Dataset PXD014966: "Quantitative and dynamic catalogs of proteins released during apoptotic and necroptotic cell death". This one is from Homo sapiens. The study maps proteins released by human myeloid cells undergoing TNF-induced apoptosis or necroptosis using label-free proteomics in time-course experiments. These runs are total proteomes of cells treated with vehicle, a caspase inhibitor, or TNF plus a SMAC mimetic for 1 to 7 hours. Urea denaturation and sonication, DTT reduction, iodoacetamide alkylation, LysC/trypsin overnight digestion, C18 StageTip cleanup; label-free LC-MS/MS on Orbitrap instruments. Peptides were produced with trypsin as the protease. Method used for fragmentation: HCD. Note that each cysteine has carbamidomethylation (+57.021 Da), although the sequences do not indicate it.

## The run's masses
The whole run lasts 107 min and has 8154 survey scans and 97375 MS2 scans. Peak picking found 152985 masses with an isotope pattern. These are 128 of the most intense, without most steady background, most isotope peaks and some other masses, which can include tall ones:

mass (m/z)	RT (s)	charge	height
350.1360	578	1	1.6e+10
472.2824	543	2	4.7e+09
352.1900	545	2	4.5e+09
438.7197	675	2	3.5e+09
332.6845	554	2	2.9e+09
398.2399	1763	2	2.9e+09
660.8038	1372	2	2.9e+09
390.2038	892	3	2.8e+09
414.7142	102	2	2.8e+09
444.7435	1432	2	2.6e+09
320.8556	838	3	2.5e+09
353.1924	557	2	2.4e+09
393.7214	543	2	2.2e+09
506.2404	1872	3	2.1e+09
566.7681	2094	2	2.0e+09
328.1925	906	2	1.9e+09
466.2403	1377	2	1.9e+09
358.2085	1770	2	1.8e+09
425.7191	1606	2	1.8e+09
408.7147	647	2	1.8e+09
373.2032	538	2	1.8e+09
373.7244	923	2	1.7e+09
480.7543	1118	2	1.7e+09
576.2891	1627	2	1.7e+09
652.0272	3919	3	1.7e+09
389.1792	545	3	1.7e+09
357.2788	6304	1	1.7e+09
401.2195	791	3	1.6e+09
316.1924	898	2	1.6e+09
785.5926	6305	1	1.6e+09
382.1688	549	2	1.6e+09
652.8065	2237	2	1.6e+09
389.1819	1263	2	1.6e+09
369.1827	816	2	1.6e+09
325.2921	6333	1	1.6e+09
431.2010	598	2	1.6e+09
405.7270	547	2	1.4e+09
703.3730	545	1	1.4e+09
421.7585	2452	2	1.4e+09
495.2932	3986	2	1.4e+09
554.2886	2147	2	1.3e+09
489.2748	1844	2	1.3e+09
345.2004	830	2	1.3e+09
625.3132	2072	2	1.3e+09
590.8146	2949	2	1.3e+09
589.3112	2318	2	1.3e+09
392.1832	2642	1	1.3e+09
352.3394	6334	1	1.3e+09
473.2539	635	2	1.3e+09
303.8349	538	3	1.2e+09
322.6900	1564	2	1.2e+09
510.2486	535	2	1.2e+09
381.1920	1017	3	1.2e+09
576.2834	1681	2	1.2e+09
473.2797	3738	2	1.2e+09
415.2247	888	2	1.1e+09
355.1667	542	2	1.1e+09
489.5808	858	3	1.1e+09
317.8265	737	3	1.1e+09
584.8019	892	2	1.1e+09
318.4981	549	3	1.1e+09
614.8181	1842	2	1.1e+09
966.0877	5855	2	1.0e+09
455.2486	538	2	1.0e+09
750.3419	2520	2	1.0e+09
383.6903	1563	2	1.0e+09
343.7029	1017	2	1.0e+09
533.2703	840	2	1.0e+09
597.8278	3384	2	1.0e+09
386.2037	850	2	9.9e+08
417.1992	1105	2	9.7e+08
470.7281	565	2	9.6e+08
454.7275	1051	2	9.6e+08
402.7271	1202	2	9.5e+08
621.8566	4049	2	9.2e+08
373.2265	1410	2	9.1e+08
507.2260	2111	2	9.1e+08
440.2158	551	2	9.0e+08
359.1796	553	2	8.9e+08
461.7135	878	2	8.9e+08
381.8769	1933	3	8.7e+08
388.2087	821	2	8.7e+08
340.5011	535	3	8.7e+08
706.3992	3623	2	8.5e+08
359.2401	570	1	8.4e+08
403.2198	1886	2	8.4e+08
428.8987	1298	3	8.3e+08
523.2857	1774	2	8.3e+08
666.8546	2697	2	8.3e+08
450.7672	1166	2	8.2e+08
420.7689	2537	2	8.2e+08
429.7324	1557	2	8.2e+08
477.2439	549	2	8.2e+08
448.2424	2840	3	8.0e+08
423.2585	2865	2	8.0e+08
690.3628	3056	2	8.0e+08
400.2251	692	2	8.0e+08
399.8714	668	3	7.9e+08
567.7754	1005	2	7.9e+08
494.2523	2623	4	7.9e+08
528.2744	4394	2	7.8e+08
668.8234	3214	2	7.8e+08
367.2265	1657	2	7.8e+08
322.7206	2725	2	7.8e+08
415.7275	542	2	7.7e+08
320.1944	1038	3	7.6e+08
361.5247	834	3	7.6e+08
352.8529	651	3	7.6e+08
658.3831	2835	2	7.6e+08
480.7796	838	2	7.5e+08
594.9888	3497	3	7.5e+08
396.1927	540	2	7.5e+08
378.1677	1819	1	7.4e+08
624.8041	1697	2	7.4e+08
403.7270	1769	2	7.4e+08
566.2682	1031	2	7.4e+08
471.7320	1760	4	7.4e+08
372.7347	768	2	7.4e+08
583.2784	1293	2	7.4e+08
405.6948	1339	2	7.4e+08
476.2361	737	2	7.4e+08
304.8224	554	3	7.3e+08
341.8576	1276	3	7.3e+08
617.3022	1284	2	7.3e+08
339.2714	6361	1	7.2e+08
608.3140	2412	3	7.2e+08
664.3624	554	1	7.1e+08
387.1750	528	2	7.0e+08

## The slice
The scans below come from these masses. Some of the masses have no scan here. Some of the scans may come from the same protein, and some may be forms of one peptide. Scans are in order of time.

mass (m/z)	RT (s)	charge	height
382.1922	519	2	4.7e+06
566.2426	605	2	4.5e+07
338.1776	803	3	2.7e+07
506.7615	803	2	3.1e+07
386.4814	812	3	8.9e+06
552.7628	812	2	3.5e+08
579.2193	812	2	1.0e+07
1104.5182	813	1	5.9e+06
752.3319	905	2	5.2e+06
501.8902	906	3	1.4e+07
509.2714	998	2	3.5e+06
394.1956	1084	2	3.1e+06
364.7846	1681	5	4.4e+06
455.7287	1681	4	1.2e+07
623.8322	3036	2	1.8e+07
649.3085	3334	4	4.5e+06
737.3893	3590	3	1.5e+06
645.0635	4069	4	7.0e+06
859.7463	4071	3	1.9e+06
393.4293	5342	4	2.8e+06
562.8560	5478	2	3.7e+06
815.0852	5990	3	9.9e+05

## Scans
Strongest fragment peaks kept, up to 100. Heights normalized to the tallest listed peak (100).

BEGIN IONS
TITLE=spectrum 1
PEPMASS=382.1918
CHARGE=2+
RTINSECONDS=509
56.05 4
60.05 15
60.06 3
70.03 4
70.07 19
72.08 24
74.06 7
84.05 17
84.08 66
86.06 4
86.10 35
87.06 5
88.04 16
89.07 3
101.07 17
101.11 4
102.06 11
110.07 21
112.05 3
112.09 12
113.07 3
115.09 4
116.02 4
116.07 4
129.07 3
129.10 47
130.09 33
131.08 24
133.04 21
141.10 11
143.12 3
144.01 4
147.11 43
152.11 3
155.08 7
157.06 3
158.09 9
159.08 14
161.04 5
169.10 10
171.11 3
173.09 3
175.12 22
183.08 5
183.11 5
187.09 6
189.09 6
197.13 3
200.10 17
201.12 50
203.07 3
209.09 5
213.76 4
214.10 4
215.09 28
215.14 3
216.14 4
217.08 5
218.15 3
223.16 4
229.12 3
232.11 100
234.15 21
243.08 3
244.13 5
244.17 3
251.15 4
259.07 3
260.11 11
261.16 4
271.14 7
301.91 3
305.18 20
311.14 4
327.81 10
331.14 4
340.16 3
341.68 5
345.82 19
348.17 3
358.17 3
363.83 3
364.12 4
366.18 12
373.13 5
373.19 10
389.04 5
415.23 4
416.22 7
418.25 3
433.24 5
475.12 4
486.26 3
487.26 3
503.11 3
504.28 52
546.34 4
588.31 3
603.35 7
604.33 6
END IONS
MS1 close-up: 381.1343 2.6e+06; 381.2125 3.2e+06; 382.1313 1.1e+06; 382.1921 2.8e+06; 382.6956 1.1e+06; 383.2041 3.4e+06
Marked peaks: 147.11 [y1 +K] | 234.15 [y2 +S] | 305.18 [y3 +A] | 433.24 [y4 +Q] | 504.28 [y5 +A] | 603.35 [y6 +V] | 260.11 [b2 +CV] | 331.14 [b3 +A] | 129.10 [y1-H2O] | 130.09 [y1-NH3] | 216.14 [y2-H2O] | 415.23 [y4-H2O] | 416.22 [y4-NH3] | 487.26 [y5-NH3] | 244.13 [y5-NH3++] | 133.04 [a1] | 232.11 [a2] | 373.19 [parent-H2O++] | 271.14 [internal AQA] | 358.17 [internal AQAS] | 60.05 [immonium S] | 72.08 [immonium V] | 84.05 [immonium Q-NH3] | 84.08 [immonium K-NH3] | 101.07 [immonium Q] | 101.11 [immonium K]
Match: CVAQASK, high
From: 26S proteasome non-ATPase regulatory subunit 11 (PSMD11, O00231)

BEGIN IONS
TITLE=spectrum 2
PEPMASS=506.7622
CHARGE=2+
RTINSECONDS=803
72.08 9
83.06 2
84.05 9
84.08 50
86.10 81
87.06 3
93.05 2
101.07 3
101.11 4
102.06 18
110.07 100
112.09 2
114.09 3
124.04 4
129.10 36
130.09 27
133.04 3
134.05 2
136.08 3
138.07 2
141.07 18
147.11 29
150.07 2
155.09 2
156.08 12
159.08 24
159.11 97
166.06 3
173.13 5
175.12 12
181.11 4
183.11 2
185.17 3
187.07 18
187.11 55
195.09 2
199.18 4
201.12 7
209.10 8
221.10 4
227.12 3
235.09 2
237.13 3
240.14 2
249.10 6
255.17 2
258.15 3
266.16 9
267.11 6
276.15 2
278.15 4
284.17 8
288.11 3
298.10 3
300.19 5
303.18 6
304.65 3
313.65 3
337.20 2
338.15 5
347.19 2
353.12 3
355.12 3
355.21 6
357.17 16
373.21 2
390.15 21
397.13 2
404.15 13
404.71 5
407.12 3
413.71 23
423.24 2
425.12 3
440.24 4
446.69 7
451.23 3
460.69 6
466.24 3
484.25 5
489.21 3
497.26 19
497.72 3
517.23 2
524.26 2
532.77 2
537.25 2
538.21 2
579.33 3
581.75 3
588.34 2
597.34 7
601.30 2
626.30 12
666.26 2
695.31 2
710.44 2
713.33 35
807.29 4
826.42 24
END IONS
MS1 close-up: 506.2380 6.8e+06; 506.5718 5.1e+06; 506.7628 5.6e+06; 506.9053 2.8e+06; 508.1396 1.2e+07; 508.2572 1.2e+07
Marked peaks: 175.12 [y1 +R] | 303.18 [y2 +Q] | 440.24 [y3 +H] | 497.26 [y4 +G] | 626.30 [y5 +E] | 313.65 [y5++] | 713.33 [y6 +S] | 357.17 [y6++] | 826.42 [y7 +L] | 413.71 [y7++] | 187.11 [b2 +SV] | 300.19 [b3 +L] | 304.65 [y5-H2O++] | 404.71 [y7-H2O++] | 159.11 [a2] | 159.08 [internal EG-CO] | 173.13 [internal LS-CO] | 183.11 [internal LS-H2O] | 187.07 [internal EG] | 195.09 [internal GH] | 201.12 [internal LS] | 72.08 [immonium V] | 84.05 [immonium E-H2O] | 86.10 [immonium L/I] | 101.07 [immonium Q] | 102.06 [immonium E] | 110.07 [immonium H] | 112.09 [immonium R-NH3]
Match: SVLSEGHQR, high
From: Probable cytosolic iron-sulfur protein assembly protein CIAO1 (CIAO1, O76071)

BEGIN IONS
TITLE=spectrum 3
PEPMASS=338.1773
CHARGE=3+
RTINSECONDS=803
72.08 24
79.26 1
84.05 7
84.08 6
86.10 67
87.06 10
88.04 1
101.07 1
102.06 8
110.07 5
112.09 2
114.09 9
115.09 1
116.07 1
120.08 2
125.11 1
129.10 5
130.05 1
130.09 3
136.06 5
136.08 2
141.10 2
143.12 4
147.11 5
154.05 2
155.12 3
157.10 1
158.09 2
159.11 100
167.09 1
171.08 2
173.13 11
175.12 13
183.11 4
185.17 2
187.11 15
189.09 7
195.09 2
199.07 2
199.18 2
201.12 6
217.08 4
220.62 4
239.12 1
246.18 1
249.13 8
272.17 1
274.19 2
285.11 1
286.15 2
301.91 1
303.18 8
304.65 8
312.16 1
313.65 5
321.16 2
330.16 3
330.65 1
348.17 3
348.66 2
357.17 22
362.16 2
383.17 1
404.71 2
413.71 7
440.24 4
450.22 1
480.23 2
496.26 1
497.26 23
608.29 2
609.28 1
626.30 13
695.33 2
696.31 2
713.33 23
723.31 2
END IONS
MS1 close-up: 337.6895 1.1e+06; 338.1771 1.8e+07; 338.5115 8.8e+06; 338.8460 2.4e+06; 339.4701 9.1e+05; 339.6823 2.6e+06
The same neutral mass as scan 2, at another charge and at about the same time. Recurring here: that scan's y2, y3, y4, y5, y5++, y6, y6++ and y7++.
Marked peaks: 175.12 [y1 +R] | 303.18 [y2 +Q] | 440.24 [y3 +H] | 220.62 [y3++] | 497.26 [y4 +G] | 249.13 [y4++] | 626.30 [y5 +E] | 313.65 [y5++] | 713.33 [y6 +S] | 357.17 [y6++] | 413.71 [y7++ +L] | 187.11 [b2 +SV] | 158.09 [y1-NH3] | 286.15 [y2-NH3] | 480.23 [y4-NH3] | 608.29 [y5-H2O] | 609.28 [y5-NH3] | 304.65 [y5-H2O++] | 695.33 [y6-H2O] | 696.31 [y6-NH3] | 348.17 [y6-H2O++] | 404.71 [y7-H2O++] | 159.11 [a2] | 167.09 [internal GH-CO] | 173.13 [internal LS-CO] | 183.11 [internal LS-H2O] | 189.09 [internal SE-CO] | 195.09 [internal GH] | 199.07 [internal SE-H2O] | 201.12 [internal LS] | 217.08 [internal SE] | 72.08 [immonium V] | 84.05 [immonium E-H2O] | 86.10 [immonium L/I] | 101.07 [immonium Q] | 102.06 [immonium E] | 110.07 [immonium H] | 112.09 [immonium R-NH3]
Match: SVLSEGHQR, high
From: Probable cytosolic iron-sulfur protein assembly protein CIAO1 (CIAO1, O76071)

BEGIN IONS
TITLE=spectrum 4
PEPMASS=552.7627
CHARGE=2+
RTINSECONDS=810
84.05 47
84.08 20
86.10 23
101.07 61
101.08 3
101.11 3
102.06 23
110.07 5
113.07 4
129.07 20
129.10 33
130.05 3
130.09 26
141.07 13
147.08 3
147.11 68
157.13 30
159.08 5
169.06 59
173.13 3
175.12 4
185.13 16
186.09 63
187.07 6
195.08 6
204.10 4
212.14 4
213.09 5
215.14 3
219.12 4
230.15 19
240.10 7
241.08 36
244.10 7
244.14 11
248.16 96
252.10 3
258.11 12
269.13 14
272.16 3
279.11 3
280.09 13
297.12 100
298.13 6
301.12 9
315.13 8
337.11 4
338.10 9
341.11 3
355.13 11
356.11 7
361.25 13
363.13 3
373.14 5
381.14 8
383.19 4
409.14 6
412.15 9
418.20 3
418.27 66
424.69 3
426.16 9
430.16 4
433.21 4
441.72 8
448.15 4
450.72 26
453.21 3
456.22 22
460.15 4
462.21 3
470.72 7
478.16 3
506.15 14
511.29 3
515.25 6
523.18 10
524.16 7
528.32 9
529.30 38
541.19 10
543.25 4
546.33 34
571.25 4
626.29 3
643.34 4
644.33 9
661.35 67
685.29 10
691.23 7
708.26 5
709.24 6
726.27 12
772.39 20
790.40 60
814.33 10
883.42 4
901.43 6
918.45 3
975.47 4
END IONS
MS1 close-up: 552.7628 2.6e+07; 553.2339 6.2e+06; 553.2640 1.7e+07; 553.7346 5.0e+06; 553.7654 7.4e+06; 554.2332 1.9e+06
Marked peaks: 147.11 [y1 +K] | 248.16 [y2 +T] | 361.25 [y3 +L] | 418.27 [y4 +G] | 546.33 [y5 +Q] | 661.35 [y6 +D] | 790.40 [y7 +E] | 918.45 [y8 +Q] | 975.47 [y9 +G] | 187.07 [b2 +EG] | 315.13 [b3 +Q] | 129.10 [y1-H2O] | 130.09 [y1-NH3] | 230.15 [y2-H2O] | 528.32 [y5-H2O] | 529.30 [y5-NH3] | 643.34 [y6-H2O] | 644.33 [y6-NH3] | 772.39 [y7-H2O] | 901.43 [y8-NH3] | 450.72 [y8-H2O++] | 169.06 [b2-H2O] | 297.12 [b3-H2O] | 426.16 [b4-H2O] | 541.19 [b5-H2O] | 726.27 [b7-H2O] | 102.06 [a1] | 159.08 [a2] | 186.09 [internal GQ] | 215.14 [internal LT] | 240.10 [internal QE-H2O] | 244.10 [internal DQ] | 258.11 [internal QE] | 272.16 [internal GLT] | 301.12 [internal DQG] | 355.13 [internal QED-H2O] | 373.14 [internal QED] | 430.16 [internal GQED] | 84.05 [immonium E-H2O] | 84.08 [immonium K-NH3] | 86.10 [immonium L/I] | 101.07 [immonium Q] | 101.11 [immonium K]
Match: EGQEDQGLTK, high
From: Polypyrimidine tract-binding protein 1 (PTBP1, P26599) (or a close relative)

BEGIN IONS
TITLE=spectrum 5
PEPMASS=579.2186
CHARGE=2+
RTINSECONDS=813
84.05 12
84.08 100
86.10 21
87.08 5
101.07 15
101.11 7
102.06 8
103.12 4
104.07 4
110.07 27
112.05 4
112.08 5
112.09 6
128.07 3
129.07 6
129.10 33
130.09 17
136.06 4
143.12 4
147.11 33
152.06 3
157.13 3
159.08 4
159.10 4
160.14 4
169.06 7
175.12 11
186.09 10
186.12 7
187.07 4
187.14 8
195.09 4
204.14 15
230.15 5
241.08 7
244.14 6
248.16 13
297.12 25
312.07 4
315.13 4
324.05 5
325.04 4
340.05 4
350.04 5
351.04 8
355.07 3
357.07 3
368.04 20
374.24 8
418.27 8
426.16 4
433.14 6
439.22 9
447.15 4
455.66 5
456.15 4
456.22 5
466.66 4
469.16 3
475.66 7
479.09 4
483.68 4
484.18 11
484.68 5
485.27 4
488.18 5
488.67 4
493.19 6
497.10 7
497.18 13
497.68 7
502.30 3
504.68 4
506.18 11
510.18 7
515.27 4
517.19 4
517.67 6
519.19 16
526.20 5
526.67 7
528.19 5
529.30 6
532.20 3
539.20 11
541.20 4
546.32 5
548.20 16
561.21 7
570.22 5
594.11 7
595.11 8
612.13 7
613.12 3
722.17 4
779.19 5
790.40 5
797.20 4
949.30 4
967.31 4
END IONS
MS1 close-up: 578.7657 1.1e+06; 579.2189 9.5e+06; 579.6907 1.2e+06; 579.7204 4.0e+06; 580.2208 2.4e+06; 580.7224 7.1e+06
Relative to scan 4, this peptide measures about 52.91 Da heavier. Shared peaks include scan 4's y1, y2, y4, y5 and y7. Shifted by that mass: that scan's b3 to 368.04.
Marked peaks: 147.11 [y1 +K] | 248.16 [y2 +T] | 418.27 [y4 +GL] | 546.32 [y5 +Q] | 790.40 [y7 +ED] | 368.04 [b3 +E(fe)GQ] | 797.20 [b7] | 129.10 [y1-H2O] | 130.09 [y1-NH3] | 230.15 [y2-H2O] | 529.30 [y5-NH3] | 594.11 [b5-H2O] | 722.17 [b6-H2O] | 779.19 [b7-H2O] | 340.05 [a3] | 570.22 [parent-H2O++] | 84.05 [immonium E-H2O] | 84.08 [immonium K-NH3] | 86.10 [immonium L/I] | 101.07 [immonium Q] | 101.11 [immonium K] | 102.06 [immonium E]
Match: EGQEDQGLTK with an iron(III) ion in place of three protons (+52.911 Da); the site is not settled, fairly high
From: Polypyrimidine tract-binding protein 1 (PTBP1, P26599) (or a close relative)

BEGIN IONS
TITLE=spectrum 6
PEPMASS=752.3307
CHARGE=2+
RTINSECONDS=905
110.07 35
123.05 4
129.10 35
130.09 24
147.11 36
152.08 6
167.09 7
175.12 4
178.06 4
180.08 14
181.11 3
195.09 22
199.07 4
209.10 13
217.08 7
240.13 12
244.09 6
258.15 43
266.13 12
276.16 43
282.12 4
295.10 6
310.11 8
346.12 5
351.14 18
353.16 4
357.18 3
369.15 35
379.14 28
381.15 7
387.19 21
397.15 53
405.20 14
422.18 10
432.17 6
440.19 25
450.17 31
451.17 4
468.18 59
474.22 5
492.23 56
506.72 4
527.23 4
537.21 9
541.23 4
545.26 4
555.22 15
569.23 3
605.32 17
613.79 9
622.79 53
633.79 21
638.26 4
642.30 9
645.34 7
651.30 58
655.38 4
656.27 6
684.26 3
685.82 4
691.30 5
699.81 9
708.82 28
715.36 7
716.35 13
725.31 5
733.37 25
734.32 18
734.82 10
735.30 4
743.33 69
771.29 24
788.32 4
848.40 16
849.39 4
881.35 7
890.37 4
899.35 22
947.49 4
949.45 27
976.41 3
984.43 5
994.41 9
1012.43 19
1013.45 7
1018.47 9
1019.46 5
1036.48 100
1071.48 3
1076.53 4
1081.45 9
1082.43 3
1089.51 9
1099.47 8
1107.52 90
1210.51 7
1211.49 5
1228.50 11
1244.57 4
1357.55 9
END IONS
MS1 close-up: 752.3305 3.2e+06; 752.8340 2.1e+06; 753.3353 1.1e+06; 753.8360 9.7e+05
Marked peaks: 147.11 [y1 +K] | 276.16 [y2 +E] | 405.20 [y3 +E] | 492.23 [y4 +S] | 605.32 [y5 +L] | 733.37 [y6 +Q] | 848.40 [y7 +D] | 949.45 [y8 +T] | 1036.48 [y9 +S] | 1107.52 [y10 +A] | 1244.57 [y11 +H] | 622.79 [y11++] | 651.30 [y12++ +G] | 708.82 [y13++ +N(deam)] | 397.15 [b4] | 468.18 [b5 +A] | 555.22 [b6 +S] | 656.27 [b7 +T] | 771.29 [b8 +D] | 899.35 [b9 +Q] | 450.17 [b9++] | 1012.43 [b10 +L] | 506.72 [b10++] | 1099.47 [b11 +S] | 1228.50 [b12 +E] | 1357.55 [b13 +E] | 129.10 [y1-H2O] | 130.09 [y1-NH3] | 258.15 [y2-H2O] | 387.19 [y3-H2O] | 474.22 [y4-H2O] | 716.35 [y6-NH3] | 1018.47 [y9-H2O] | 1019.46 [y9-NH3] | 1089.51 [y10-H2O] | 545.26 [y10-H2O++] | 613.79 [y11-H2O++] | 642.30 [y12-H2O++] | 699.81 [y13-H2O++] | 379.14 [b4-H2O] | 537.21 [b6-H2O] | 638.26 [b7-H2O] | 881.35 [b9-H2O] | 1081.45 [b11-H2O] | 1082.43 [b11-NH3] | 541.23 [b11-H2O++] | 1210.51 [b12-H2O] | 1211.49 [b12-NH3] | 369.15 [a4] | 440.19 [a5] | 527.23 [a6] | 984.43 [a10] | 743.33 [parent-H2O++] | 167.09 [internal GH-CO] | 181.11 [internal HA-CO] | 195.09 [internal GH] | 199.07 [internal TD-H2O] | 209.10 [internal HA] | 217.08 [internal TD] | 244.09 [internal DQ] | 266.13 [internal GHA] | 310.11 [internal N(deam)GH] | 346.12 [internal SEE] | 353.16 [internal GHAS] | 357.18 [internal DQL] | 381.15 [internal N(deam)GHA] | 110.07 [immonium H]
Match: SN(deam)GHASTDQLSEEK, high
From: Ras-related protein Rab-27A (RAB27A, P51159)

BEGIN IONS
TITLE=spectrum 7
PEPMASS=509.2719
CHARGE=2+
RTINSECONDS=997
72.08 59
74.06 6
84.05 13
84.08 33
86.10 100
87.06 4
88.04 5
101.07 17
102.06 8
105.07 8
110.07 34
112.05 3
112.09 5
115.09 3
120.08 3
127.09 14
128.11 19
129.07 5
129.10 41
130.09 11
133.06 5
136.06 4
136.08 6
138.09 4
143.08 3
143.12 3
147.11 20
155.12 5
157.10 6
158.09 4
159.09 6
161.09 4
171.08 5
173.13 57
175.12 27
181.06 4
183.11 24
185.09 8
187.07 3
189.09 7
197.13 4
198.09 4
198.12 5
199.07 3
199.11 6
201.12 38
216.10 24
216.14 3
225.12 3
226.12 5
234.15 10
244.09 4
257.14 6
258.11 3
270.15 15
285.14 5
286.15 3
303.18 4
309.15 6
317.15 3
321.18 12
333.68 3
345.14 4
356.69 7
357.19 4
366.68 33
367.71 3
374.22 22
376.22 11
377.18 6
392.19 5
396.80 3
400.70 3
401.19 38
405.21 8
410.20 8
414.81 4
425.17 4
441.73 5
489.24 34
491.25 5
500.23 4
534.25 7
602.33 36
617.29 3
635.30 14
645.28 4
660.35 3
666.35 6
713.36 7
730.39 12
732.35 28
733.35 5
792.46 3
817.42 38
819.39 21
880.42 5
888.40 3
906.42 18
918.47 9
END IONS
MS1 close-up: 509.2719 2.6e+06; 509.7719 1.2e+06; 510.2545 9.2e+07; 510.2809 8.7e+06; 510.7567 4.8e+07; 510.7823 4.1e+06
Marked peaks: 175.12 [y1 +R] | 303.18 [y2 +Q] | 374.22 [y3 +A] | 489.24 [y4 +D] | 602.33 [y5 +I] | 730.39 [y6 +Q] | 817.42 [y7 +S] | 918.47 [y8 +T] | 201.12 [b2 +VT] | 158.09 [y1-NH3] | 357.19 [y3-NH3] | 713.36 [y6-NH3] | 356.69 [y6-H2O++] | 400.70 [y7-NH3++] | 183.11 [b2-H2O] | 270.15 [b3-H2O] | 173.13 [a2] | 161.09 [internal TS-CO] | 171.08 [internal TS-H2O] | 187.07 [internal DA] | 189.09 [internal TS] | 198.09 [internal SQ-H2O] | 216.10 [internal SQ] | 317.15 [internal TSQ] | 72.08 [immonium V] | 74.06 [immonium T] | 84.05 [immonium Q-NH3] | 86.10 [immonium L/I] | 88.04 [immonium D] | 101.07 [immonium Q] | 112.09 [immonium R-NH3]
Match: VTSQIDAQR, high
From: THO complex subunit 4 (ALYREF, Q86V81)

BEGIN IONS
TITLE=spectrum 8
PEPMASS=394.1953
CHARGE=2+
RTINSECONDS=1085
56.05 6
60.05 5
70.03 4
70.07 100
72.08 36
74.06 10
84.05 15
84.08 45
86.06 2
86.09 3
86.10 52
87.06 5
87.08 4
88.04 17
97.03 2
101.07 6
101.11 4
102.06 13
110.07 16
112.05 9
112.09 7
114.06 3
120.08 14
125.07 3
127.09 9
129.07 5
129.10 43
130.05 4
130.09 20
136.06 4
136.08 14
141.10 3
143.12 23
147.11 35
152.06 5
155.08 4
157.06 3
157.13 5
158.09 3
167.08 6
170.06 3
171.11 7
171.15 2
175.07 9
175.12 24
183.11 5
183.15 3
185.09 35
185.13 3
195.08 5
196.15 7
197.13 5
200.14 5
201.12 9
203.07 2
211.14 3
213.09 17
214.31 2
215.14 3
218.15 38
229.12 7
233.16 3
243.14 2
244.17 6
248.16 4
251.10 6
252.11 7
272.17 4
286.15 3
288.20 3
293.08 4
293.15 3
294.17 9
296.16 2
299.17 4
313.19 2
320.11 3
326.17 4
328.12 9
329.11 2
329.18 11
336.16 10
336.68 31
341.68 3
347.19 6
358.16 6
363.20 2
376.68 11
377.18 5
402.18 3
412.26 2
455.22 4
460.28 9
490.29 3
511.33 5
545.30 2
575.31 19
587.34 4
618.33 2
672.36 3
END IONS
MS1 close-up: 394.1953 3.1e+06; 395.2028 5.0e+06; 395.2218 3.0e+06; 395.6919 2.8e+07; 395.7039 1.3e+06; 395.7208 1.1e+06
Marked peaks: 147.11 [y1 +K] | 218.15 [y2 +A] | 347.19 [y3 +E] | 460.28 [y4 +L] | 575.31 [y5 +D] | 672.36 [y6 +P] | 336.68 [y6++] | 213.09 [b2 +DP] | 328.12 [b3 +D] | 129.10 [y1-H2O] | 130.09 [y1-NH3] | 200.14 [y2-H2O] | 201.12 [y2-NH3] | 329.18 [y3-H2O] | 195.08 [b2-H2O] | 88.04 [a1] | 185.09 [a2] | 215.14 [internal LE-CO] | 229.12 [internal DL] | 243.14 [internal LE] | 326.17 [internal PDL] | 358.16 [internal DLE] | 455.22 [internal PDLE] | 70.07 [immonium P] | 84.05 [immonium E-H2O] | 84.08 [immonium K-NH3] | 86.10 [immonium L/I] | 101.11 [immonium K] | 102.06 [immonium E]
Match: DPDLEAK, high
From: Probable ATP-dependent RNA helicase DDX49 (DDX49, Q9Y6V7)

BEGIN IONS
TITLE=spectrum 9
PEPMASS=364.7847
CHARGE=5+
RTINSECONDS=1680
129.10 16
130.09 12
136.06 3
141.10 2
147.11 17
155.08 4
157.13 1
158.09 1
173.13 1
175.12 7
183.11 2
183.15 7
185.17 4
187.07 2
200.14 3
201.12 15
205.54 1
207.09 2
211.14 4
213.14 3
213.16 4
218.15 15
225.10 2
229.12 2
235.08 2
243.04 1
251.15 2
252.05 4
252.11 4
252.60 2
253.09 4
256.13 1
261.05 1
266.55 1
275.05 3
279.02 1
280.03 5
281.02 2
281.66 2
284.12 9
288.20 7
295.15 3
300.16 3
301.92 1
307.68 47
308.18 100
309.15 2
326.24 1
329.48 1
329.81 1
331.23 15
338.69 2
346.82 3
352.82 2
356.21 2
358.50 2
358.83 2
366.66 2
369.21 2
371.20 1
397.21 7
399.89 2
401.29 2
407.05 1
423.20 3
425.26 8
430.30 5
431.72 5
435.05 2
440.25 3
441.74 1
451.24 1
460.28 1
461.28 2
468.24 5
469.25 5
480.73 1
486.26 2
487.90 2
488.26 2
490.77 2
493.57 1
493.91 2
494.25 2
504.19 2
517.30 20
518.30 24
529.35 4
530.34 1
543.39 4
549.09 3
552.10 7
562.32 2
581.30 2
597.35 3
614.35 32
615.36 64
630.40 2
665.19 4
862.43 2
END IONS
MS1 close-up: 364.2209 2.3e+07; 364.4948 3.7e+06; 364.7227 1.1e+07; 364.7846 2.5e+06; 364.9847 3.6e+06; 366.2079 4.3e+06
Marked peaks: 175.12 [y1 +R] | 288.20 [y2 +L] | 425.26 [y3 +H] | 213.14 [y3++] | 562.32 [y4 +H] | 281.66 [y4++] | 862.43 [y7 +GEN] | 431.72 [y7++] | 488.26 [y8++ +L] | 493.57 [y12+++] | 229.12 [b2 +ID] | 423.20 [b7++] | 158.09 [y1-NH3] | 201.12 [a2] | 493.91 [y12+++ isotope]
Match: IDLHNHDLGENHHLR, fairly high
From: Polypyrimidine tract-binding protein 1 (PTBP1, P26599)

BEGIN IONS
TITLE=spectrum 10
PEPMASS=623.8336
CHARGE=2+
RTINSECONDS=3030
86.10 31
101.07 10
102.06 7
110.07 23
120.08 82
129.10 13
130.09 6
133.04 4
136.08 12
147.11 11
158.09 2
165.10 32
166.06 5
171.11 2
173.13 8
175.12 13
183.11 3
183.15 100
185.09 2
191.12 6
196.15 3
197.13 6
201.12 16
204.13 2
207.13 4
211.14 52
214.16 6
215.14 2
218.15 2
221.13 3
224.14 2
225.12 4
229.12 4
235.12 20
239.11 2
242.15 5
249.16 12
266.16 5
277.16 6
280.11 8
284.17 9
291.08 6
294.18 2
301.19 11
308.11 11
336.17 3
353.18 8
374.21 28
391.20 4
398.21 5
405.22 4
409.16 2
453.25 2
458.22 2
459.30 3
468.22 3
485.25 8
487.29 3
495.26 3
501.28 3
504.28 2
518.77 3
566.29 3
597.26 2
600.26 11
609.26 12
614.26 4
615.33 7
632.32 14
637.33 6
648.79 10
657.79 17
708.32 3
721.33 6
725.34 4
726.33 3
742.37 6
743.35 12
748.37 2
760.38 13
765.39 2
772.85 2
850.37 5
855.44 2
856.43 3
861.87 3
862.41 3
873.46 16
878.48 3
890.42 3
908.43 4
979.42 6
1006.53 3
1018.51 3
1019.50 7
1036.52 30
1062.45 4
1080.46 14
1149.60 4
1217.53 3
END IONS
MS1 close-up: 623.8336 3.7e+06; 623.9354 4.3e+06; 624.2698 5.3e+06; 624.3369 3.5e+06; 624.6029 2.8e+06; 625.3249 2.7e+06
Marked peaks: 147.11 [y1 +K] | 284.17 [y2 +H] | 398.21 [y3 +N] | 485.25 [y4 +S] | 632.32 [y5 +F] | 760.38 [y6 +Q] | 873.46 [y7 +I] | 1036.52 [y8 +Y] | 518.77 [y8++] | 1149.60 [y9 +I] | 211.14 [b2 +PI] | 374.21 [b3 +Y] | 487.29 [b4 +I] | 129.10 [y1-H2O] | 130.09 [y1-NH3] | 266.16 [y2-H2O] | 468.22 [y4-NH3] | 742.37 [y6-H2O] | 743.35 [y6-NH3] | 856.43 [y7-NH3] | 1018.51 [y8-H2O] | 1019.50 [y8-NH3] | 183.15 [a2] | 459.30 [a4] | 214.16 [internal IQ-CO] | 242.15 [internal IQ] | 249.16 [internal IY-CO] | 277.16 [internal IY] | 405.22 [internal YIQ] | 86.10 [immonium L/I] | 101.07 [immonium Q] | 110.07 [immonium H] | 120.08 [immonium F] | 136.08 [immonium Y]
Match: PIYIQFSNHK, high
From: Polypyrimidine tract-binding protein 1 (PTBP1, P26599)

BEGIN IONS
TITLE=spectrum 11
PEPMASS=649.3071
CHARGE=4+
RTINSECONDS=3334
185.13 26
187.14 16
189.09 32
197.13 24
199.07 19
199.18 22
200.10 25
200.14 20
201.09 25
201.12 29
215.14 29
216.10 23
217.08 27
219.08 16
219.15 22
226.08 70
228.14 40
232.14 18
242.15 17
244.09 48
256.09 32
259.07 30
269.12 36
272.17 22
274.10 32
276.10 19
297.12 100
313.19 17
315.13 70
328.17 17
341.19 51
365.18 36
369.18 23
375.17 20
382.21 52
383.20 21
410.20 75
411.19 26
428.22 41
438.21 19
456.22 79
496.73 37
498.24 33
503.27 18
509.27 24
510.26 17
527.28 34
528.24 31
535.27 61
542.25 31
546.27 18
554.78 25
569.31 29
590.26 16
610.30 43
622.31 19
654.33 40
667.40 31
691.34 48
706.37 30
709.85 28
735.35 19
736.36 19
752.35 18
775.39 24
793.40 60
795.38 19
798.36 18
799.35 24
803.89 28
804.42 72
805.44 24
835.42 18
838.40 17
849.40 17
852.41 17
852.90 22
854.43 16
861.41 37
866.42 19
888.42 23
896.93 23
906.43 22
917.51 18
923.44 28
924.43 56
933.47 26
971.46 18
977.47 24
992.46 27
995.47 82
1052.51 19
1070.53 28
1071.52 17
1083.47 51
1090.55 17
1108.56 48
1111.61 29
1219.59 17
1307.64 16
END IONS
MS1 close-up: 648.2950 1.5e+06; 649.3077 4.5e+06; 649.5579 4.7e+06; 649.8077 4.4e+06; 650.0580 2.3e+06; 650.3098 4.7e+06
Marked peaks: 341.19 [y3 +GHK] | 456.22 [y4 +N(deam)] | 569.31 [y5 +L] | 706.37 [y6 +H] | 793.40 [y7 +S] | 924.43 [y8 +M] | 995.47 [y9 +A] | 498.24 [y9++] | 1108.56 [y10 +L] | 554.78 [y10++] | 1307.64 [y12 +AQ] | 654.33 [y12++] | 775.39 [y14++ +NQ] | 803.89 [y15++ +G] | 861.41 [y16++ +D] | 896.93 [y17++ +A] | 244.09 [b2 +EN] | 315.13 [b3 +A] | 428.22 [b4 +L] | 527.28 [b5 +V] | 438.21 [y4-H2O] | 906.43 [y8-H2O] | 977.47 [y9-H2O] | 1090.55 [y10-H2O] | 546.27 [y10-NH3++] | 1219.59 [y11-NH3] | 610.30 [y11-NH3++] | 709.85 [y13-NH3++] | 795.38 [y15-NH3++] | 852.41 [y16-H2O++] | 852.90 [y16-NH3++] | 888.42 [y17-NH3++] | 226.08 [b2-H2O] | 297.12 [b3-H2O] | 410.20 [b4-H2O] | 411.19 [b4-NH3] | 509.27 [b5-H2O] | 510.26 [b5-NH3] | 216.10 [a2] | 185.13 [internal AL] | 200.10 [internal QA] | 200.14 [internal VQ-CO] | 219.08 [internal M(ox)A] | 228.14 [internal VQ] | 242.15 [internal QL] | 276.10 [internal QM(ox)] | 313.19 [internal AQL] | 375.17 [internal VQM(ox)]
Match: ENALVQM(ox)ADGNQAQLAMSHLN(deam)GHK, high
From: Polypyrimidine tract-binding protein 1 (PTBP1, P26599)

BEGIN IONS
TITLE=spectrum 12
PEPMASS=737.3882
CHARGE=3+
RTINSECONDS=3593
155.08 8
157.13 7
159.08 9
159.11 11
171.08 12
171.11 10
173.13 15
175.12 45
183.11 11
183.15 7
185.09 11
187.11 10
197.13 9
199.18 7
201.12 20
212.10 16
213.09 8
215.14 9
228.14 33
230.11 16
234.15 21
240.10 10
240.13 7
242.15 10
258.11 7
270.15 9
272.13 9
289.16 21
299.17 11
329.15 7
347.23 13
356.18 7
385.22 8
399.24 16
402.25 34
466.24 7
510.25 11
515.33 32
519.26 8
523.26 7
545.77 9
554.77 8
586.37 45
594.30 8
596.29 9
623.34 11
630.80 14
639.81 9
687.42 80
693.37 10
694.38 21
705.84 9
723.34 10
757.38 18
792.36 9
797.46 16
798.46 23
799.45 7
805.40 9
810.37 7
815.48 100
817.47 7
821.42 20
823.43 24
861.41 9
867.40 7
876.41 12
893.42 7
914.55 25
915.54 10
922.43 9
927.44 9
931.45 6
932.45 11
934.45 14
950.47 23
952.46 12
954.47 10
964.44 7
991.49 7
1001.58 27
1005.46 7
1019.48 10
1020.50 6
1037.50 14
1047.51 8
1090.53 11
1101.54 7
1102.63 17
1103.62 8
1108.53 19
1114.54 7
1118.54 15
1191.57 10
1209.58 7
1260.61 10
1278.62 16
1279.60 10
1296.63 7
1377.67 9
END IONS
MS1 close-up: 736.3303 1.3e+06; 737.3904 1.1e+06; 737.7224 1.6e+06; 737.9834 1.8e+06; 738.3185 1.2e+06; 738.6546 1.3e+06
Marked peaks: 175.12 [y1 +R] | 289.16 [y2 +N] | 402.25 [y3 +L] | 515.33 [y4 +L] | 586.37 [y5 +A] | 687.42 [y6 +T] | 815.48 [y7 +Q] | 914.55 [y8 +V] | 1001.58 [y9 +S] | 1102.63 [y10 +T] | 228.14 [b3 +GAV] | 299.17 [b4 +A] | 693.37 [b8] | 821.42 [b9 +Q] | 950.47 [b10 +E] | 1037.50 [b11 +S] | 519.26 [b11++] | 1108.53 [b12 +A] | 554.77 [b12++] | 1209.58 [b13 +T] | 1296.63 [b14 +S] | 272.13 [y2-NH3] | 385.22 [y3-NH3] | 797.46 [y7-H2O] | 798.46 [y7-NH3] | 399.24 [y7-H2O++] | 932.45 [b10-H2O] | 1019.48 [b11-H2O] | 510.25 [b11-H2O++] | 1090.53 [b12-H2O] | 545.77 [b12-H2O++] | 1191.57 [b13-H2O] | 596.29 [b13-H2O++] | 1278.62 [b14-H2O] | 1279.60 [b14-NH3] | 639.81 [b14-H2O++] | 1377.67 [b15-H2O] | 159.08 [internal AS] | 159.11 [internal SV-CO] | 171.11 [internal AV] | 187.11 [internal SV] | 212.10 [internal QT-H2O] | 230.11 [internal QT] | 240.10 [internal QE-H2O] | 242.15 [internal LQ] | 258.11 [internal QE]
Match: GAVASGHLQESATSVQTALLNR, high
From: Aftiphilin (AFTPH, Q6ULP2)

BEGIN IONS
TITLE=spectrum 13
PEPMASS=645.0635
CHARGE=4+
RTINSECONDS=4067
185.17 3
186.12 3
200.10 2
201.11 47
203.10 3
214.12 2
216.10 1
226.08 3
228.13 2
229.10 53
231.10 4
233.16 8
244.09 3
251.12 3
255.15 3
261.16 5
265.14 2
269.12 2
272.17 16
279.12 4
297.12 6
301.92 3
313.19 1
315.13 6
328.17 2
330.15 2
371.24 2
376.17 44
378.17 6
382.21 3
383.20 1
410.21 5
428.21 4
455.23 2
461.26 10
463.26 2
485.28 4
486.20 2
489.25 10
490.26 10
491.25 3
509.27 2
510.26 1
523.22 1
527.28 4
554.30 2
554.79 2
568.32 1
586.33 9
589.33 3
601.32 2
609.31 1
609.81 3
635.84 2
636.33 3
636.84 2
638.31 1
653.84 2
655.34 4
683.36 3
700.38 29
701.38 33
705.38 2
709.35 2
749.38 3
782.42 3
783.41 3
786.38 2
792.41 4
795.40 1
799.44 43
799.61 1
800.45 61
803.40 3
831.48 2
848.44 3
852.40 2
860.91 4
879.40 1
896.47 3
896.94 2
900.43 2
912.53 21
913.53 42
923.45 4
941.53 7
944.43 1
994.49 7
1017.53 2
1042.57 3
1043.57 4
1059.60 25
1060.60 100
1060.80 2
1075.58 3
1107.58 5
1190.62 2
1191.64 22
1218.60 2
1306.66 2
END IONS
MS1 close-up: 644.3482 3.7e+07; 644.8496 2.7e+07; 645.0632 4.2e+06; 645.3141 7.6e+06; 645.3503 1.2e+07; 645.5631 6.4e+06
Against scan 11, this peptide measures about 16.97 Da lighter. Recurring here: that scan's b2, b3, b4 and b5.
Marked peaks: 455.23 [y4] | 568.32 [y5 +L] | 705.38 [y6 +H] | 792.41 [y7 +S] | 923.45 [y8 +M] | 994.49 [y9 +A] | 1107.58 [y10 +L] | 554.30 [y10++] | 1306.66 [y12 +AQ] | 653.84 [y12++] | 803.40 [y15++ +GNQ] | 860.91 [y16++ +D] | 244.09 [b2 +EN] | 315.13 [b3 +A] | 428.21 [b4 +L] | 527.28 [b5 +V] | 655.34 [b6 +Q] | 786.38 [b7 +M] | 1218.60 [y11-NH3] | 609.31 [y11-H2O++] | 609.81 [y11-NH3++] | 709.35 [y13-NH3++] | 852.40 [y16-NH3++] | 226.08 [b2-H2O] | 297.12 [b3-H2O] | 410.21 [b4-H2O] | 509.27 [b5-H2O] | 510.26 [b5-NH3] | 638.31 [b6-NH3] | 216.10 [a2] | 554.79 [y10++ isotope]
Match: ENALVQMADGNQAQLAMSHLNGHK, fairly high
From: Polypyrimidine tract-binding protein 1 (PTBP1, P26599)
Further peaks fit a co-eluting peptide: PMFIVNTNVPR (2+), giving 229.10 [b2] | 272.17 [y2] | 371.24 [y3] | 376.17 [b3] | 485.28 [y4] | 489.25 [b4] | 586.33 [y5] | 700.38 [y6] | 799.44 [y7] | 912.53 [y8] | 1059.60 [y9]

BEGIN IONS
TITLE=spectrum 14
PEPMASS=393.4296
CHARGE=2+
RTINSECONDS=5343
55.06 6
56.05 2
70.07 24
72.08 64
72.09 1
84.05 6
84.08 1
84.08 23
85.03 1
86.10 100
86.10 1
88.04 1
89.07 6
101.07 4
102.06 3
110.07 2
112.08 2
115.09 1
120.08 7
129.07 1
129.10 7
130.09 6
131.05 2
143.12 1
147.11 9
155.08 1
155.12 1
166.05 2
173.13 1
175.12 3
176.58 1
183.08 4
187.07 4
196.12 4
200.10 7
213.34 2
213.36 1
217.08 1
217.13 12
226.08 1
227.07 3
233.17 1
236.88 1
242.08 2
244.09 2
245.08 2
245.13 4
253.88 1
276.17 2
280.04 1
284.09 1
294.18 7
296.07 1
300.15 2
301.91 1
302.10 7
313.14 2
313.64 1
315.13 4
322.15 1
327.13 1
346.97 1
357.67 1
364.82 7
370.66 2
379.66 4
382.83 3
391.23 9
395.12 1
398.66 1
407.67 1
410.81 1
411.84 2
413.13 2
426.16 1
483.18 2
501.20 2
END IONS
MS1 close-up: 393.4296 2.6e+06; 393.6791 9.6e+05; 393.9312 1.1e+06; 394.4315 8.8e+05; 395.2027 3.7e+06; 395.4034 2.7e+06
Marked peaks: nothing assigned
Match: unassigned

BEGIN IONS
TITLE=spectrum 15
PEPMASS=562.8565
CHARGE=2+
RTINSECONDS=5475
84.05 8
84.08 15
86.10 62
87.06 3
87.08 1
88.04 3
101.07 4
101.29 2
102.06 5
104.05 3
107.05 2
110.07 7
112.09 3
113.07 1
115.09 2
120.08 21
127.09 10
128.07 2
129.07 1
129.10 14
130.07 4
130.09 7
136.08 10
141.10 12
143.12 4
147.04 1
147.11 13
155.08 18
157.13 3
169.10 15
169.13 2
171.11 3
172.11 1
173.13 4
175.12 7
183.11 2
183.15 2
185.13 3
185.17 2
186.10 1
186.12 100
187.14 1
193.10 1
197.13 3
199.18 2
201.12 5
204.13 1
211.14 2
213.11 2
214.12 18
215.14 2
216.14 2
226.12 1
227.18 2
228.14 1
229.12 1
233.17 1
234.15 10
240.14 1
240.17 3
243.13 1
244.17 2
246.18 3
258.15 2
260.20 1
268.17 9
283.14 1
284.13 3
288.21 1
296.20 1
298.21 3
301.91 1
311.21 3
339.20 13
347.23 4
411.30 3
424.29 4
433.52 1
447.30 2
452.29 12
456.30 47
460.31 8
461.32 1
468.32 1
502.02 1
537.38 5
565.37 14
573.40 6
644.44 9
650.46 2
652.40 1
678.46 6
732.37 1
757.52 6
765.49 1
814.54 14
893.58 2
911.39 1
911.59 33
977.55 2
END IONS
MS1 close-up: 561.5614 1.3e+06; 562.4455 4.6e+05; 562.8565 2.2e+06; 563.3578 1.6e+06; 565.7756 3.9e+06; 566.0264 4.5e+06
Marked peaks: 147.11 [y1 +K] | 234.15 [y2 +S] | 347.23 [y3 +L] | 460.31 [y4 +L] | 573.40 [y5 +I] | 644.44 [y6 +A] | 757.52 [y7 +L] | 814.54 [y8 +G] | 911.59 [y9 +P] | 456.30 [y9++] | 214.12 [b2 +NV] | 129.10 [y1-H2O] | 130.09 [y1-NH3] | 216.14 [y2-H2O] | 893.58 [y9-H2O] | 447.30 [y9-H2O++] | 87.06 [a1] | 186.12 [a2] | 127.09 [internal PG-CO] | 143.12 [internal GL-CO] | 155.08 [internal PG] | 157.13 [internal LA-CO] | 169.13 [internal VP-CO] | 171.11 [internal GL] | 173.13 [internal LS-CO] | 183.11 [internal LS-H2O] | 185.13 [internal LA] | 197.13 [internal VP] | 199.18 [internal IL-CO] | 201.12 [internal LS] | 227.18 [internal IL] | 268.17 [internal PGL] | 298.21 [internal LAI] | 339.20 [internal PGLA] | 411.30 [internal LAIL] | 452.29 [internal PGLAI] | 565.37 [internal PGLAIL] | 84.08 [immonium K-NH3] | 86.10 [immonium L/I]
Match: NVPGLAILLSK, high
From: Ribonuclease P protein subunit p25 (RPP25, Q9BUL9)

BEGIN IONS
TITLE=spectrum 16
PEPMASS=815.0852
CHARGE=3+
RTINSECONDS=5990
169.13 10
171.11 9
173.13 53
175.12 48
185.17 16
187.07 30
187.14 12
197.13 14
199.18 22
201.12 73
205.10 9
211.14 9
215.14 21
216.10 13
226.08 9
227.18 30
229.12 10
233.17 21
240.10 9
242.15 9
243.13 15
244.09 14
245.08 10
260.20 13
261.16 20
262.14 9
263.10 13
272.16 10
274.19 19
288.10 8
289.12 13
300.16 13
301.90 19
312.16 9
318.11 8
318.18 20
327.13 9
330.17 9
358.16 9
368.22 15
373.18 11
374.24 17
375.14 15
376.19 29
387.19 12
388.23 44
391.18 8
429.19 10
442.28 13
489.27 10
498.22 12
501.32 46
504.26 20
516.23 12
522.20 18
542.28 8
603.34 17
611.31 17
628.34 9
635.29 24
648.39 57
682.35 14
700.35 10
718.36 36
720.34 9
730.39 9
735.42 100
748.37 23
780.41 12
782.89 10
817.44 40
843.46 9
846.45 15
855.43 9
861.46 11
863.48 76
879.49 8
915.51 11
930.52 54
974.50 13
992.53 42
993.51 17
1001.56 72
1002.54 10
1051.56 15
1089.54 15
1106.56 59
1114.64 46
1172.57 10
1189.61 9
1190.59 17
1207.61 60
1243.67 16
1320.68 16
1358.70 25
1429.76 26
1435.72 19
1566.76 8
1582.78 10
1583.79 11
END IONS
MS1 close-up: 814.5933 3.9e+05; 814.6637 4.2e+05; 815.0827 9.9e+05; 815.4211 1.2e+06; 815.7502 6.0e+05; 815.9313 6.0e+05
Marked peaks: 175.12 [y1 +R] | 274.19 [y2 +V] | 388.23 [y3 +N] | 501.32 [y4 +L] | 648.39 [y5 +F] | 735.42 [y6 +S] | 863.48 [y7 +Q] | 992.53 [y8 +E] | 1106.56 [y9 +N] | 1207.61 [y10 +T] | 1320.68 [y11 +L] | 1435.72 [y12 +D] | 718.36 [y12++] | 1582.78 [y13 +F] | 187.07 [b2 +DA] | 318.11 [b3 +M] | 375.14 [b4 +G] | 522.20 [b5 +F] | 635.29 [b6 +L] | 748.37 [b7 +L] | 861.46 [b8 +L] | 846.45 [y7-NH3] | 974.50 [y8-H2O] | 1089.54 [y9-NH3] | 1189.61 [y10-H2O] | 1190.59 [y10-NH3] | 782.89 [y13-H2O++] | 843.46 [b8-H2O] | 187.14 [internal LT-CO] | 197.13 [internal LT-H2O] | 199.18 [internal LL-CO] | 205.10 [internal GF] | 215.14 [internal LT] | 216.10 [internal TN] | 226.08 [internal NE-H2O] | 227.18 [internal LL] | 229.12 [internal DL] | 233.17 [internal FL-CO] | 244.09 [internal NE] | 261.16 [internal FL] | 263.10 [internal FD] | 312.16 [internal DLT-H2O] | 318.18 [internal GFL] | 330.17 [internal DLT] | 374.24 [internal FLL] | 376.19 [internal LFD] | 489.27 [internal LLFD] | 1583.79 [y13 isotope]
Match: DAMGFLLLFDLTNEQSFLNVR, high
From: Ras-related protein Rab-27A (RAB27A, P51159)
Further peaks fit a co-eluting peptide: SLADELALVDVLEDK (2+), giving 201.12 [b2] | 262.14 [y2] | 272.16 [b3] | 387.19 [b4] | 391.18 [y3] | 504.26 [y4] | 516.23 [b5] | 603.34 [y5] | 700.35 [b7] | 817.44 [y7] | 930.52 [y8] | 1001.56 [y9] | 1114.64 [y10]

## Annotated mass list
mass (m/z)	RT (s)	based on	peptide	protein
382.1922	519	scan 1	CVAQASK	PSMD11
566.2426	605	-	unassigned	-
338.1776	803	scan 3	SVLSEGHQR	CIAO1
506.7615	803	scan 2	SVLSEGHQR	CIAO1
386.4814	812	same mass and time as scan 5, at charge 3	EGQEDQGLTK plus an iron(III) ion in place of three protons (+52.911 Da), site not determined	PTBP1 (or a close relative)
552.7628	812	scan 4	EGQEDQGLTK	PTBP1 (or a close relative)
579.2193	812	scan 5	EGQEDQGLTK + an iron(III) ion in place of three protons (+52.911 Da) (site open)	PTBP1 (or a close relative)
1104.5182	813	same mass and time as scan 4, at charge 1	EGQEDQGLTK	PTBP1 (or a close relative)
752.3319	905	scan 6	SN(deam)GHASTDQLSEEK	RAB27A
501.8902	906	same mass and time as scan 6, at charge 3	SN(deam)GHASTDQLSEEK	RAB27A
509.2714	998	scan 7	VTSQIDAQR	ALYREF
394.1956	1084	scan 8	DPDLEAK	DDX49
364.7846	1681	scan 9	IDLHNHDLGENHHLR	PTBP1
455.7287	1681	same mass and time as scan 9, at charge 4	IDLHNHDLGENHHLR	PTBP1
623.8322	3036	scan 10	PIYIQFSNHK	PTBP1
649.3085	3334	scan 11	ENALVQM(ox)ADGNQAQLAMSHLN(deam)GHK	PTBP1
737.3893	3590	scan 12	GAVASGHLQESATSVQTALLNR	AFTPH
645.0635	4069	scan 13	ENALVQMADGNQAQLAMSHLNGHK	PTBP1
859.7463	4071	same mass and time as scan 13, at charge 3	ENALVQMADGNQAQLAMSHLNGHK	PTBP1
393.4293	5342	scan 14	unassigned	-
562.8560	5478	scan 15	NVPGLAILLSK	RPP25
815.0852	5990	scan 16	DAMGFLLLFDLTNEQSFLNVR	RAB27A

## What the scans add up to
- Scans 4, 5, 9, 10, 11 and 13: 4 peptides of Polypyrimidine tract-binding protein 1 (PTBP1, P26599). These scans cover residues 125-134, 401-424, 445-454 and 535-549 of its 557 residues. 1 of the peptides could also come from a close relative.
- Scans 6 and 16: 2 peptides of Ras-related protein Rab-27A (RAB27A, P51159). These scans cover residues 91-111 and 201-214 of its 221 residues.